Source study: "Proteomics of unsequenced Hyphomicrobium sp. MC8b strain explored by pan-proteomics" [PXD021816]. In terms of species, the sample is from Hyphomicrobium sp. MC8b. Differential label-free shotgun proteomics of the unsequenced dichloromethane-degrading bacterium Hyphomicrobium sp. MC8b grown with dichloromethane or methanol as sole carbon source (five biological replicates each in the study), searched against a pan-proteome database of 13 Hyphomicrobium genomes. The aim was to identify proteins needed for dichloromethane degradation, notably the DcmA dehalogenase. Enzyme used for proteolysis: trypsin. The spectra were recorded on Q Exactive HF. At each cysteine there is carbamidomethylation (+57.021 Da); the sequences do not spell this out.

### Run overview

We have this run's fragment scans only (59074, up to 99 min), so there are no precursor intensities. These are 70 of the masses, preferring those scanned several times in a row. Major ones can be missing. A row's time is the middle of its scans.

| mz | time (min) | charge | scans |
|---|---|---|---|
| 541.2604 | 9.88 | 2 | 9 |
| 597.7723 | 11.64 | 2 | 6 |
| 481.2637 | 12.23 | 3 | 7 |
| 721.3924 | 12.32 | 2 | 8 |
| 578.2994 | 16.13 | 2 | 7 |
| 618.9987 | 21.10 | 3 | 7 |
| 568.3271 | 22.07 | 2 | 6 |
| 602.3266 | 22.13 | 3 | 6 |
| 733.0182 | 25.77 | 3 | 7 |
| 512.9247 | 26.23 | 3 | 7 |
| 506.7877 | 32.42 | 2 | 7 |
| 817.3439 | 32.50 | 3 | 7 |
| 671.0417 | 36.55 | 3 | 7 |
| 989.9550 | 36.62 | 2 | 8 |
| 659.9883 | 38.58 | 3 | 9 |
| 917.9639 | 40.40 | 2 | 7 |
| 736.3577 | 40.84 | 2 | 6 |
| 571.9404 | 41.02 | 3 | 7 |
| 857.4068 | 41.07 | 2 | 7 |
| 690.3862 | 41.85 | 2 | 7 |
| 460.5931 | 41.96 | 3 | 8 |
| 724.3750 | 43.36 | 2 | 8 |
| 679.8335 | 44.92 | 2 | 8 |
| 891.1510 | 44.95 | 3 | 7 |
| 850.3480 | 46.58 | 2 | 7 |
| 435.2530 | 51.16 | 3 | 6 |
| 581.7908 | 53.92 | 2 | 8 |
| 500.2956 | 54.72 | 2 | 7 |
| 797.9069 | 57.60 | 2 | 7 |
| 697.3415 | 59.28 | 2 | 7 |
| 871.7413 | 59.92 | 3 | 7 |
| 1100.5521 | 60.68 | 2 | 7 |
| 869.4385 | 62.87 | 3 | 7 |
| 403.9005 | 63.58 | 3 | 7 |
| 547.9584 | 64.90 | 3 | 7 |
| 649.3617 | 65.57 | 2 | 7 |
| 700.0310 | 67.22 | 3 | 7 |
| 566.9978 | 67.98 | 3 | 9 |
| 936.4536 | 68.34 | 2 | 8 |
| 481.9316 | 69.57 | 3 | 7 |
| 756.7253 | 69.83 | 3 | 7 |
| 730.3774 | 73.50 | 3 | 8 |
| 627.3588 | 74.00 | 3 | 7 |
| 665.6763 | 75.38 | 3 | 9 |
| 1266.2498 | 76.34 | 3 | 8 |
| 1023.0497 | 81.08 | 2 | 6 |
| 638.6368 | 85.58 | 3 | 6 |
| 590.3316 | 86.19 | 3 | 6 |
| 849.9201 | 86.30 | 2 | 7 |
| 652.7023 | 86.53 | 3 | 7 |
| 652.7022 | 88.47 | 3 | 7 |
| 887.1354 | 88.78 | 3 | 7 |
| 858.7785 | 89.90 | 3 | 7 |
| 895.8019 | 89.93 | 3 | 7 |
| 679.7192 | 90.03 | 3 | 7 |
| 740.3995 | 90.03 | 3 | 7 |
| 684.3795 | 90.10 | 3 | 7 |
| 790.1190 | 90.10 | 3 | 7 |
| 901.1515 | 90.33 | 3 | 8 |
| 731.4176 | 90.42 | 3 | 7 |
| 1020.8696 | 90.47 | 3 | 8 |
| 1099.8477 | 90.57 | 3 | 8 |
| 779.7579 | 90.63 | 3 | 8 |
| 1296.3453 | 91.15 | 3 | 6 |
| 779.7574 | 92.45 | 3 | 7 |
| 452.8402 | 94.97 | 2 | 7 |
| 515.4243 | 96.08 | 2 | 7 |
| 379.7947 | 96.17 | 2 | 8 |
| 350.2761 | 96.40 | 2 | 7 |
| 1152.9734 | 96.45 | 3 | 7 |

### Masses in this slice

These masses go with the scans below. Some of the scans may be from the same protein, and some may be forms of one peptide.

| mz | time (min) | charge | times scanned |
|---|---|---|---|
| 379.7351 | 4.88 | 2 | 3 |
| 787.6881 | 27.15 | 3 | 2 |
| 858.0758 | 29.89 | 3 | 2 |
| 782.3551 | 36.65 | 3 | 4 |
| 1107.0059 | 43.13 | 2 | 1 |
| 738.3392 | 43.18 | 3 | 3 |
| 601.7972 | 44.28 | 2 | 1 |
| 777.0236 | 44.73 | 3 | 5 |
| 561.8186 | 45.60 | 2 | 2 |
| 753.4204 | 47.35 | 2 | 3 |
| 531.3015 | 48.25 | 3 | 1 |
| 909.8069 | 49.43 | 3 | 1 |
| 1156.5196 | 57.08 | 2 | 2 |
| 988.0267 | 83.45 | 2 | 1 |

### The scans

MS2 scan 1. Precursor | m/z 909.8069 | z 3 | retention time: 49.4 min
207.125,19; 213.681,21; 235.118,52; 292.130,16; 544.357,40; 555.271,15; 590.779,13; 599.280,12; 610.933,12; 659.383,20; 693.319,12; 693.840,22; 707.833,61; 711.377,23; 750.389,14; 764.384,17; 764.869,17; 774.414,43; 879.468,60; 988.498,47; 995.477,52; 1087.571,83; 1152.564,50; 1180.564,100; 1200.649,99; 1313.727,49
Candidate: [Gln->pyro-Glu]-QDRAELLADNAPHILVVDDDQKIR
Reliability: very likely, 90%
Interpreted peaks: b11 (1180.564), y10 (1200.649), y9 (1087.571), b13++ (707.833), b9 (995.477), int PH (235.118), a11 (1152.564), y11 (1313.727), y8 (988.498), y6 (774.414), y4 (544.357), y5 (659.383), int PH-CO (207.125), b14++ (764.384), b5++ (292.130), b10++ (555.271), b11++ (590.779)

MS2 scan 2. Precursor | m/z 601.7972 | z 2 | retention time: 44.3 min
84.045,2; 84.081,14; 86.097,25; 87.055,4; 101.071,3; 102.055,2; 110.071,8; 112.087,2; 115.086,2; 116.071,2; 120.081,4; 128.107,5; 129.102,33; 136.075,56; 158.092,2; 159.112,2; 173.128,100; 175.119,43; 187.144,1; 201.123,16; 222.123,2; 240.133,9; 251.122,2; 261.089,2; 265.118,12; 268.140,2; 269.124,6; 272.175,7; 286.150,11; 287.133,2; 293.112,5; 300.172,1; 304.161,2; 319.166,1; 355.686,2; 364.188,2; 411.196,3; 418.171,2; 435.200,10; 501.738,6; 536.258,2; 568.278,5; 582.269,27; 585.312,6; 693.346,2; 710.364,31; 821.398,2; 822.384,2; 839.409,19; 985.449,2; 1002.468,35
Candidate: SIYEKFMER
Reliability: near certain, 99%
Protein: Aldehyde dehydrogenase (SAMN04488557_0394, A0A1I7MV16, Hyphomicrobium facile)
Interpreted peaks: a2 (173.128), immonium Y (136.075), y1 (175.119), y7 (1002.468), y5 (710.364), y4 (582.269), immonium L/I (86.097), y6 (839.409), b2 (201.123), immonium K-NH3 (84.081), int YE-CO (265.118), y2-H2O (286.150), y3 (435.200), y7++ (501.738), int YE (293.112), int YEKF (568.278), immonium F (120.081), immonium R-NH3 (112.087), immonium E (102.055), y5++ (355.686), y1-NH3 (158.092), b3 (364.188), y6-NH3 (822.384), y2 (304.161), immonium E-H2O (84.045), y2-NH3 (287.133), y7-NH3 (985.449), y3-NH3 (418.171), y6-H2O (821.398), int ME (261.089)

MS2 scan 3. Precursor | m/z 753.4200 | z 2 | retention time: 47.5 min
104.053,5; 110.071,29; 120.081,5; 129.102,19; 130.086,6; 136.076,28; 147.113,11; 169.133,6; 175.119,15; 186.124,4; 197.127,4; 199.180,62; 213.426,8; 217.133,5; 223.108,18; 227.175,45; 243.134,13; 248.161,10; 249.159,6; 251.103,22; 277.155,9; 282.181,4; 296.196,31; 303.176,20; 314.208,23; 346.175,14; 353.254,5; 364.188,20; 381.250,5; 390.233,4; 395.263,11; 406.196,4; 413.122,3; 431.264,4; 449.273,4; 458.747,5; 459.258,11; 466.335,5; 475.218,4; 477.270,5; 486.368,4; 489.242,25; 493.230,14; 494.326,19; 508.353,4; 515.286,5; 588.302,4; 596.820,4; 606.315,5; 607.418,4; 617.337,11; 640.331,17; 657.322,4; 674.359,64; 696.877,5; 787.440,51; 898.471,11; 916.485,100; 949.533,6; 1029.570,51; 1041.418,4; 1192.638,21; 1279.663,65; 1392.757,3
Candidate: ILSYIEIGKGEGAR
Reliability: near certain, 99%
Protein: Aldehyde dehydrogenase (SAMN04488557_0394, A0A1I7MV16, Hyphomicrobium facile)
Interpreted peaks: y9 (916.485), y12 (1279.663), y7 (674.359), a2 (199.180), y10 (1029.570), y8 (787.440), b2 (227.175), b3-H2O (296.196), immonium Y (136.076), y5 (489.242), b3 (314.208), int SY (251.103), y11 (1192.638), y3 (303.176), int LSY (364.188), int SY-CO (223.108), y12++ (640.331), y1 (175.119), int SYIE (493.230), int LSY-H2O (346.175), int IE (243.134), b4-H2O (459.258), y6 (617.337), y9-H2O (898.471), int YI (277.155), int YI-CO (249.159), y10++ (515.286), y13++ (696.877), b4 (477.270), y9++ (458.747), y11++ (596.820), a4 (449.273), int YIE (406.196), int GK (186.124), y11-NH3++ (588.302), y13 (1392.757)

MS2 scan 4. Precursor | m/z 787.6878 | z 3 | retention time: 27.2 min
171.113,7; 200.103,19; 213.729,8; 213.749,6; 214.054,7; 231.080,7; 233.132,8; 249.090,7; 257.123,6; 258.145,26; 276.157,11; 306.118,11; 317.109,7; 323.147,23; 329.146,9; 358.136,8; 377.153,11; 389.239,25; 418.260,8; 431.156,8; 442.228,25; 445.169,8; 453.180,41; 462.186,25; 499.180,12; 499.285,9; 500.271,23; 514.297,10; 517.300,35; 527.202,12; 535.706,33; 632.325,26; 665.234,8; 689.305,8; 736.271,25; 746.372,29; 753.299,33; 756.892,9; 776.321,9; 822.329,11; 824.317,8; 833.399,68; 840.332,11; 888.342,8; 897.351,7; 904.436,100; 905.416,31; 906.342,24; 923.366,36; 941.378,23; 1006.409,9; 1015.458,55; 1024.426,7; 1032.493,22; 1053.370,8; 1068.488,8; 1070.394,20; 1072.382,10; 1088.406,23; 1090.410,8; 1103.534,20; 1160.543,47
Candidate: QGHPM[Oxidation]DASTM[Oxidation]IGAQASNDQLEK
Reliability: near certain, 99%
Protein: Aldehyde dehydrogenase (SAMN04488557_0394, A0A1I7MV16, Hyphomicrobium facile)
Interpreted peaks: y8 (904.436), y7 (833.399), b9-H2O (923.366), y4 (517.300), b7 (753.299), b10-H2O++ (535.706), y6 (746.372), y2-H2O (258.145), y5 (632.325), b7-NH3 (736.271), b9-H2O++ (462.186), y3 (389.239), b3 (323.147), b10 (1088.406), b9 (941.378), y4-NH3 (500.271), y9 (1032.493), b10-H2O (1070.394), y10 (1103.534), int AQ (200.103), b8 (840.332), b8-H2O (822.329), y2 (276.157), b3-NH3 (306.118), b7++ (377.153), y4-H2O (499.285), int SNDQ (445.169), b6-NH3 (665.234), int NDQ (358.136), b7-CH4SO (689.305), int SND (317.109), int TM[Oxidation] (249.090), int TM[Oxidation]-H2O (231.080), int IG (171.113), int GAQ (257.123)

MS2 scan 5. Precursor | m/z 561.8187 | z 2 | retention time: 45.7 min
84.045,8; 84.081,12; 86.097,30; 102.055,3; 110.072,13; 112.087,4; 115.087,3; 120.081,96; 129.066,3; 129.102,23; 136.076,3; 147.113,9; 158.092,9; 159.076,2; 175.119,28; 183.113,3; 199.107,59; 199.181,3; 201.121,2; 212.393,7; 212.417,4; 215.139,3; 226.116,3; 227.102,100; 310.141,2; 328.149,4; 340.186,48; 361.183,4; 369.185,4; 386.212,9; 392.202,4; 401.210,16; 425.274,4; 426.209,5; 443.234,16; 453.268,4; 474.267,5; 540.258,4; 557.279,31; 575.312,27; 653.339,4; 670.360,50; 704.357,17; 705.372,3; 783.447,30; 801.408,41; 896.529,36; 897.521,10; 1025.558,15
Candidate: PELIINGPGGR
Reliability: near certain, 99%
Protein: Xaa-Pro dipeptidyl-peptidase-like domain-containing protein (SAMN04488557_0940, A0A1I7N0H1, Hyphomicrobium facile)
Interpreted peaks: b2 (227.102), a2 (199.107), y7 (670.360), b3 (340.186), y9 (896.529), y6 (557.279), immonium L/I (86.097), y8 (783.447), y1 (175.119), y5 (443.234), y10 (1025.558), y1-NH3 (158.092), y4 (386.212), immonium E-H2O (84.045), y5-NH3 (426.209), b4 (453.268), y6-NH3 (540.258), a4 (425.274), y7-NH3 (653.339), y4-NH3 (369.185), immonium R-NH3 (112.087), immonium E (102.055)

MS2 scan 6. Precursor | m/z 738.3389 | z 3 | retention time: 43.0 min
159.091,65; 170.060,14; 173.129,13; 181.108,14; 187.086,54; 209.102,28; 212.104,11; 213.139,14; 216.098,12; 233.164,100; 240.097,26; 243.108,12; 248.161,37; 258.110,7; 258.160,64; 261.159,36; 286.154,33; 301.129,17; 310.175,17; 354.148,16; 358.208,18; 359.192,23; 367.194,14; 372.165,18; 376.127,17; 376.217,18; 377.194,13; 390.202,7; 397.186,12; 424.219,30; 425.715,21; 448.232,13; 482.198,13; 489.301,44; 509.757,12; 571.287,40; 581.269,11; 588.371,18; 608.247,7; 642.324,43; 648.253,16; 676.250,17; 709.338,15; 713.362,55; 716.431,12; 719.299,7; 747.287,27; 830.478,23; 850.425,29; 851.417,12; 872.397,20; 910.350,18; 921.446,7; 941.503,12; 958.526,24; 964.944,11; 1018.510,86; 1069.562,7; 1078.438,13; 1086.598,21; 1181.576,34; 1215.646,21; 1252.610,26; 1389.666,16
Candidate: VWTNCYHAYPAHAAFGGYK
Reliability: near certain, 98%
Protein: Aldehyde dehydrogenase (SAMN04488557_0394, A0A1I7MV16, Hyphomicrobium facile)
Interpreted peaks: y10 (1018.510), immonium W (159.091), a2 (258.160), y7 (713.362), y6 (642.324), y5 (571.287), y11 (1181.576), b2 (286.154), y4 (424.219), y8 (850.425), y12 (1252.610), y8++ (425.715), int YHA (372.165), int TNC (376.127), y2 (310.175), y13 (1389.666), y3 (367.194), int PAHA (377.194), int PAHAA (448.232), y10++ (509.757), y9 (921.446)
Likely interfering peptide: FLEQQNQVLQTK, 2+, precursor 738.40. Ions: y2 (248.161), b2 (261.159), y3 (376.217), b3 (390.202), y4 (489.301), y5 (588.371), y6 (716.431), y8 (958.526)

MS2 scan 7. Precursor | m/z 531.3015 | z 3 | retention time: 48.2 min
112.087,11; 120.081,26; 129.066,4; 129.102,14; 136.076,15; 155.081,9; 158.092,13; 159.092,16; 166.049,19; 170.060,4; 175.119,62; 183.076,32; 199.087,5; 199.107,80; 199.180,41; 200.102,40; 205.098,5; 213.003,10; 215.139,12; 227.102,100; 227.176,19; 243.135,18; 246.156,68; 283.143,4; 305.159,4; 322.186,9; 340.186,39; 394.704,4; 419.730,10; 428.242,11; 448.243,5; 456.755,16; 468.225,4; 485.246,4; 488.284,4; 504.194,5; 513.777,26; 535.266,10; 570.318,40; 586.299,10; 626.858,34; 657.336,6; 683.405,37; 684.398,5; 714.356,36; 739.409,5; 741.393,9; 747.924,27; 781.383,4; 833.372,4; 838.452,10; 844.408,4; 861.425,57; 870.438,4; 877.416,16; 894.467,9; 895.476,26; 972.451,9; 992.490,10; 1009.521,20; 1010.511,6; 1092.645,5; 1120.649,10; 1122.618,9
Compared with scan 5, the neutral mass is about 469.26 Da heavier. Shared peaks include that scan's b2, b3 and y1.
Candidate: PELIINGPGGRLEAR
Reliability: near certain, 99%
Protein: Xaa-Pro dipeptidyl-peptidase-like domain-containing protein (SAMN04488557_0940, A0A1I7N0H1, Hyphomicrobium facile)
Interpreted peaks: b2 (227.102), a2 (199.107), y2 (246.156), y1 (175.119), int LI-CO (199.180), y11++ (570.318), b3 (340.186), y13++ (683.405), y12++ (626.858), y14++ (747.924), y10++ (513.777), y9-NH3 (895.476), y10-NH3 (1009.521), int LI (227.176), int EL (243.135), y9++ (456.755), y1-NH3 (158.092), int EL-CO (215.139), y8++ (428.242), immonium R-NH3 (112.087), y8-NH3++ (419.730), y8-NH3 (838.452), y7-NH3 (741.393), int GP (155.081), y9-NH3++ (448.243), y14-NH3++ (739.409), y4 (488.284)

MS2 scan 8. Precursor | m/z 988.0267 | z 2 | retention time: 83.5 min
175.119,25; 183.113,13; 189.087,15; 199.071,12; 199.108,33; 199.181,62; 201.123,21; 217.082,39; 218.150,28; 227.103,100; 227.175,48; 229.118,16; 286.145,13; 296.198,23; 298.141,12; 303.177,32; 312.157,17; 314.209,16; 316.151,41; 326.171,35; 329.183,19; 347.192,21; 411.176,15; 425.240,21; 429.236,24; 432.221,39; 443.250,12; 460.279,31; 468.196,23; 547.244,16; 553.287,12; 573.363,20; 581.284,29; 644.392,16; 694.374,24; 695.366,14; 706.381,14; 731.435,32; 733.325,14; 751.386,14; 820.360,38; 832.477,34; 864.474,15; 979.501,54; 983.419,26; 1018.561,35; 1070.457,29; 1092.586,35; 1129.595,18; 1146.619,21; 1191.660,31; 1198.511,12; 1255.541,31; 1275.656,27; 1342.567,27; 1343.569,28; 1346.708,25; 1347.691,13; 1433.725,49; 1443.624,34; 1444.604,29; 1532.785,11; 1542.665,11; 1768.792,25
Candidate: none found

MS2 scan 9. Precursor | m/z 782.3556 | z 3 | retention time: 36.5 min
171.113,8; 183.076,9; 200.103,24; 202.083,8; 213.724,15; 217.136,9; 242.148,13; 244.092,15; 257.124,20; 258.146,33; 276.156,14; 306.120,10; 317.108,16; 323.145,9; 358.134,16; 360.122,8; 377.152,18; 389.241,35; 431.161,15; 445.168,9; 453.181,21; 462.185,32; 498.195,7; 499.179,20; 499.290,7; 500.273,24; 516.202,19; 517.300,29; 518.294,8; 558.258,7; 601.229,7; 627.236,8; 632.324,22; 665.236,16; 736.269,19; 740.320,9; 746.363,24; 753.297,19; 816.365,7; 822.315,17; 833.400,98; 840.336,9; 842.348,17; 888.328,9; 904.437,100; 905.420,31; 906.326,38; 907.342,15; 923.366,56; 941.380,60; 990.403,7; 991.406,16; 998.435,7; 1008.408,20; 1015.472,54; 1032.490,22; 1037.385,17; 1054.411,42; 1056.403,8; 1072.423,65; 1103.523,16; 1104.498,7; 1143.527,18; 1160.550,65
Against scan 4, the neutral mass is about 16.00 Da lighter. The peaks in common include that scan's y3, y4, y5, y6, y7, y8, y9 and y10. Moved by the same mass: scan 4's b10 to 1072.423.
Candidate: QGHPM[Oxidation]DASTMIGAQASNDQLEK
Reliability: near certain, 99%
Protein: Aldehyde dehydrogenase (SAMN04488557_0394, A0A1I7MV16, Hyphomicrobium facile)
Interpreted peaks: y8 (904.437), y7 (833.400), b10 (1072.423), y11 (1160.550), b9 (941.380), b9-H2O (923.366), y9-NH3 (1015.472), b10-H2O (1054.411), y3 (389.241), y2-H2O (258.146), b9-H2O++ (462.185), y4 (517.300), y4-NH3 (500.273), int AQ (200.103), y6 (746.363), y5 (632.324), y9 (1032.490), int GAQ (257.124), b7-NH3 (736.269), b7 (753.297), b7++ (377.152), y11-NH3 (1143.527), b8-H2O (822.315), b6-NH3 (665.236), int NDQ (358.134), y10 (1103.523), int SND (317.108), int PM[Oxidation]DA (431.161), int DQ (244.092), y2 (276.156), int QL (242.148), b3-NH3 (306.120), b3 (323.145), int SNDQ (445.168), b8 (840.336), int IG (171.113), int SN (202.083), int PM[Oxidation]D (360.122), y7-NH3 (816.365), y4-H2O (499.290)

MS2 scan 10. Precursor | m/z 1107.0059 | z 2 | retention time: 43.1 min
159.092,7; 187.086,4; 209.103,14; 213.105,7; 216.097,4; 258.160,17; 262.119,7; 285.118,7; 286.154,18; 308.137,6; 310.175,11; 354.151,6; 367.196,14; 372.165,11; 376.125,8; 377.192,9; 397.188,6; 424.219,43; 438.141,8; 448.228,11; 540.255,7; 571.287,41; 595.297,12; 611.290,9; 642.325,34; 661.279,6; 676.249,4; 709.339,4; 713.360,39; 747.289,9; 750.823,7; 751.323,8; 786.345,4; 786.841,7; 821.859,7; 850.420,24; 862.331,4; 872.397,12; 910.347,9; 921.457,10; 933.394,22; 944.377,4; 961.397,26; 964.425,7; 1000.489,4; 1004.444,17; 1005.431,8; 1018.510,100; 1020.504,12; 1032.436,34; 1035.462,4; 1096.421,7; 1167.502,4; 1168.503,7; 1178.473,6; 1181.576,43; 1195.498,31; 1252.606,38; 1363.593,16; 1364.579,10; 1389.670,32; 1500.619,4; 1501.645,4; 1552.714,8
Same neutral mass as scan 6, at another charge and at about the same time. Shared peaks include scan 6's y6, y7, y8, y9, y10, y11, y12 and y13.
Candidate: VWTNCYHAYPAHAAFGGYK
Reliability: near certain, 99%
Protein: Aldehyde dehydrogenase (SAMN04488557_0394, A0A1I7MV16, Hyphomicrobium facile)
Interpreted peaks: y10 (1018.510), y4 (424.219), y11 (1181.576), y5 (571.287), y7 (713.360), y12 (1252.606), y6 (642.325), b8 (1032.436), y13 (1389.670), b9 (1195.498), b7 (961.397), y8 (850.420), b2 (286.154), a8 (1004.444), a2 (258.160), b11 (1363.593), y3 (367.196), int HA (209.103), int PAHAAF (595.297), int PAHAA (448.228), y2 (310.175), int YHA (372.165), y9 (921.457), int PAHA (377.192), b12++ isotope (751.323), int TNC (376.125), int NCY (438.141), immonium W (159.092), y17++ (964.425), int FGG (262.119), b13++ isotope (786.841), b14++ (821.859), b12++ (750.823), b9-NH3 (1178.473), b5 (661.279), int TN (216.097), b13++ (786.345), a9 (1167.502), b7-NH3 (944.377)

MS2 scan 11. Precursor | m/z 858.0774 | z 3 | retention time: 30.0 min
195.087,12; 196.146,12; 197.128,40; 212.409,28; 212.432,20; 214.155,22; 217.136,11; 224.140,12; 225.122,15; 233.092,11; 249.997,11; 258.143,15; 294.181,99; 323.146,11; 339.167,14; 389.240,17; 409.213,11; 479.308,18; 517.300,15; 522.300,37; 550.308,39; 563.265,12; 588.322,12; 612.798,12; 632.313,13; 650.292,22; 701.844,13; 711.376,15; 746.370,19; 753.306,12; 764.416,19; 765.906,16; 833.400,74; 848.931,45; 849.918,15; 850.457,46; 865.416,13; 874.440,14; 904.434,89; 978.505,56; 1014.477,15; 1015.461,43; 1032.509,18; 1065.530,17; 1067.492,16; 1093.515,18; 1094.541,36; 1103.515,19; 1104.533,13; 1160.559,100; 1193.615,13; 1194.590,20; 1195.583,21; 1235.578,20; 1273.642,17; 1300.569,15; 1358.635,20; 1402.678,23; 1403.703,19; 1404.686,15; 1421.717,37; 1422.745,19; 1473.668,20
Candidate: IKQ[Deamidated]GHPMDASTMIGAQASNDQLEK via the M+1 peak
Reliability: toss-up, 60%
Lower-ranked matches: IKQGHPMDASTMIGAQASNDQLEK via the M+2 peak (long shot, 25%)
Protein: Aldehyde dehydrogenase (SAMN04488557_0394, A0A1I7MV16, Hyphomicrobium facile)
Interpreted peaks (first sequence): y11 (1160.559), y8 (904.434), y7 (833.400), y9-NH3 (1015.461), y6 (746.370), y9 (1032.509), y12 (1273.642), y3 (389.240), y2-H2O (258.143), y4 (517.300), y9-H2O (1014.477), y13 (1404.686)

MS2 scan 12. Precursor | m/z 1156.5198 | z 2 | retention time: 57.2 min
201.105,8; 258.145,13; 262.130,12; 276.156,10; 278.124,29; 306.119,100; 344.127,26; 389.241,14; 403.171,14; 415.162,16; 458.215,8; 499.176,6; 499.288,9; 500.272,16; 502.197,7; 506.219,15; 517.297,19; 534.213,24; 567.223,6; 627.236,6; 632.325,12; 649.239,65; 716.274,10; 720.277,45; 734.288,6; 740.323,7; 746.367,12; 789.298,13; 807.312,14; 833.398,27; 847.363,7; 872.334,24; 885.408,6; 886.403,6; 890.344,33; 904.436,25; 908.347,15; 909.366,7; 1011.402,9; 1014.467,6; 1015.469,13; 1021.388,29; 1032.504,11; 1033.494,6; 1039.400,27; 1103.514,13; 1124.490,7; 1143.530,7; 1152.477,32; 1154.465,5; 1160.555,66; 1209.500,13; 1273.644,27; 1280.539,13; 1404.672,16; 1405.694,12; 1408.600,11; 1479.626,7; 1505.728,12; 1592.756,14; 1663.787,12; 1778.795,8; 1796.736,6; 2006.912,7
Relative to scan 9, this peptide measures about 33.02 Da lighter. The peaks in common include that scan's y3, y4, y5, y6, y7, y8, y9 and y11. Shifted by that mass: scan 9's b7 to 720.277, b8 to 807.312, b9 to 908.347, b10 to 1039.400.
Candidate: [Gln->pyro-Glu]-QGHPMDASTMIGAQASNDQLEK
Reliability: near certain, 99%
Protein: Aldehyde dehydrogenase (SAMN04488557_0394, A0A1I7MV16, Hyphomicrobium facile)
Interpreted peaks: b3 (306.119), y11 (1160.555), b6 (649.239), b7 (720.277), b9-H2O (890.344), b11 (1152.477), a3 (278.124), b10-H2O (1021.388), b10 (1039.400), y12 (1273.644), y7 (833.398), int PMD (344.127), y8 (904.436), b5 (534.213), y4 (517.297), y4-NH3 (500.272), int PMDA (415.162), y13 (1404.672), b9 (908.347), a5 (506.219), b4 (403.171), b8 (807.312), y15 (1592.756), y3 (389.241), b8-H2O (789.298), y2-H2O (258.145), b12 (1209.500), b13 (1280.539), y9-NH3 (1015.469), y5 (632.325), y6 (746.367), y14 (1505.728), y16 (1663.787), b14 (1408.600), y9 (1032.504), y2 (276.156), y4-H2O (499.288), a10 (1011.402), int PMDAS (502.197), y11-NH3 (1143.530), b15 (1479.626), b15++ (740.323), y19 (2006.912), a11 (1124.490)

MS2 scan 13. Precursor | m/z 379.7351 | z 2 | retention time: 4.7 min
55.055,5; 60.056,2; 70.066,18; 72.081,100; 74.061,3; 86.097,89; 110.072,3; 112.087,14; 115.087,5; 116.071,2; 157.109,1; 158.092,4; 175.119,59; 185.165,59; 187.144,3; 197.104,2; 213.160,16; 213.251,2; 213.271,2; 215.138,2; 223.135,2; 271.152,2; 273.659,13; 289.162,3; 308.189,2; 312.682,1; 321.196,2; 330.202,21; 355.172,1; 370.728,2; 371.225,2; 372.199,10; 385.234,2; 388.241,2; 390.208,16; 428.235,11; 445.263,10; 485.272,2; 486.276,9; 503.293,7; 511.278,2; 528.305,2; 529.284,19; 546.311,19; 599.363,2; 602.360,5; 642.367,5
Candidate: VLTGGRR
Reliability: likely, 80%
Protein: Aldehyde dehydrogenase (SAMN04488557_0394, A0A1I7MV16, Hyphomicrobium facile), if the peptide is right
Interpreted peaks: immonium V (72.081), immonium L/I (86.097), a2 (185.165), y1 (175.119), y6++ (330.202), y5-NH3 (529.284), y5 (546.311), b2 (213.160), immonium R-NH3 (112.087), y5++ (273.659), y4-NH3 (428.235), int TGGR (372.199), y4 (445.263), y6-NH3 (642.367), y1-NH3 (158.092), immonium T (74.061), int LT-CO (187.144), y6-H2O++ (321.196), prec-H2O++ (370.728), int LT (215.138), y5-H2O (528.305), y4++ (223.135), y3 (388.241), b4 (371.225), int GGR (271.152), y1-H2O (157.109)

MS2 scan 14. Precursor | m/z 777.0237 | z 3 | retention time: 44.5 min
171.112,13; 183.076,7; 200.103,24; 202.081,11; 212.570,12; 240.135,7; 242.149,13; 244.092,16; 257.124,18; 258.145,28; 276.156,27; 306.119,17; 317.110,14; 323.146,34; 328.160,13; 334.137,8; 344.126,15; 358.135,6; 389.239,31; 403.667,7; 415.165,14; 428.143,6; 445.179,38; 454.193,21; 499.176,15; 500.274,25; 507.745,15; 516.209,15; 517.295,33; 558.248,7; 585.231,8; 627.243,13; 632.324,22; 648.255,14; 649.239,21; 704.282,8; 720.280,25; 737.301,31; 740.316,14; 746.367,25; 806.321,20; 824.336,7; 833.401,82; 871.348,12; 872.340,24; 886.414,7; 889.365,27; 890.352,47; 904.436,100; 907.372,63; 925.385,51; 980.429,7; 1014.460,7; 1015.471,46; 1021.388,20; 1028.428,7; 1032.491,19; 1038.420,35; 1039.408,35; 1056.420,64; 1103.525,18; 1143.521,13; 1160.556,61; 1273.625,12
Compared with scan 9, this peptide measures about 16.00 Da lighter. Shared peaks include scan 9's y4, y5, y6, y7, y8, y9, y10 and y11. Moved by the same mass: scan 9's b7 to 737.301, b8 to 824.336, b9 to 925.385, b10 to 1056.420.
Candidate: QGHPMDASTMIGAQASNDQLEK
Reliability: near certain, 99%
Protein: Aldehyde dehydrogenase (SAMN04488557_0394, A0A1I7MV16, Hyphomicrobium facile)
Interpreted peaks: y8 (904.436), y7 (833.401), b10 (1056.420), b9-H2O (907.372), y11 (1160.556), b9 (925.385), y9-NH3 (1015.471), b10-NH3 (1039.408), b10-H2O (1038.420), b3 (323.146), y4 (517.295), y3 (389.239), b7 (737.301), y2-H2O (258.145), y2 (276.156), y4-NH3 (500.274), y6 (746.367), b7-NH3 (720.280), int AQ (200.103), y5 (632.324), b6-NH3 (649.239), b9-H2O++ (454.193), b8-H2O (806.321), y9 (1032.491), int GAQ (257.124), y10 (1103.525), b3-NH3 (306.119), int DQ (244.092), int PMD (344.126), y9-H2O++ (507.745), int SND (317.110), int PMDA (415.165), b15-NH3++ (740.316), b6-H2O (648.255), y11-NH3 (1143.521), int QL (242.149), int GAQA (328.160), int IG (171.112), y12 (1273.625), int SN (202.081), b8-H2O++ (403.667), y8-H2O (886.414), b8 (824.336), a10 (1028.428), int NDQ (358.135)

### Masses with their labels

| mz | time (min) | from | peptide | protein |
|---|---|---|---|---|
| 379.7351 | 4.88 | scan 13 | VLTGGRR (uncertain) | Aldehyde dehydrogenase (A0A1I7MV16), if the peptide is right |
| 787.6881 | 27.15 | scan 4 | QGHPM[Oxidation]DASTM[Oxidation]IGAQASNDQLEK | Aldehyde dehydrogenase (A0A1I7MV16) |
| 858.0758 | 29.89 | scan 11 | IKQ[Deamidated]GHPMDASTMIGAQASNDQLEK via the M+1 peak (uncertain) | Aldehyde dehydrogenase (A0A1I7MV16) |
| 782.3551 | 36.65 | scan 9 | QGHPM[Oxidation]DASTMIGAQASNDQLEK | Aldehyde dehydrogenase (A0A1I7MV16) |
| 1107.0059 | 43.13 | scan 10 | VWTNCYHAYPAHAAFGGYK | Aldehyde dehydrogenase (A0A1I7MV16) |
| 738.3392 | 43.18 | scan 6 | VWTNCYHAYPAHAAFGGYK | Aldehyde dehydrogenase (A0A1I7MV16) |
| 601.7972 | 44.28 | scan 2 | SIYEKFMER | Aldehyde dehydrogenase (A0A1I7MV16) |
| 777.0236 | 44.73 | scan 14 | QGHPMDASTMIGAQASNDQLEK | Aldehyde dehydrogenase (A0A1I7MV16) |
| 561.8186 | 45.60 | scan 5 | PELIINGPGGR | Xaa-Pro dipeptidyl-peptidase-like domain-containing protein (A0A1I7N0H1) |
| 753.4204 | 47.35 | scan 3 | ILSYIEIGKGEGAR | Aldehyde dehydrogenase (A0A1I7MV16) |
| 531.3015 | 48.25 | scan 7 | PELIINGPGGRLEAR | Xaa-Pro dipeptidyl-peptidase-like domain-containing protein (A0A1I7N0H1) |
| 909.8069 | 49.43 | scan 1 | [Gln->pyro-Glu]-QDRAELLADNAPHILVVDDDQKIR | - |
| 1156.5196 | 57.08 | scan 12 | [Gln->pyro-Glu]-QGHPMDASTMIGAQASNDQLEK | Aldehyde dehydrogenase (A0A1I7MV16) |
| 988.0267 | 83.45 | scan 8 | unassigned | - |

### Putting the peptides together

- Scans 2, 3, 4, 6, 9, 10, 11, 12 and 14: 5 peptides of Aldehyde dehydrogenase (SAMN04488557_0394, A0A1I7MV16, Hyphomicrobium facile). These scans cover residues 312-320, 328-365 and 454-472 of its 506 residues. Scan 13 may belong here too.
- Scans 5 and 7: 2 peptides of Xaa-Pro dipeptidyl-peptidase-like domain-containing protein (SAMN04488557_0940, A0A1I7N0H1, Hyphomicrobium facile). These scans cover residues 2-16 of its 260 residues.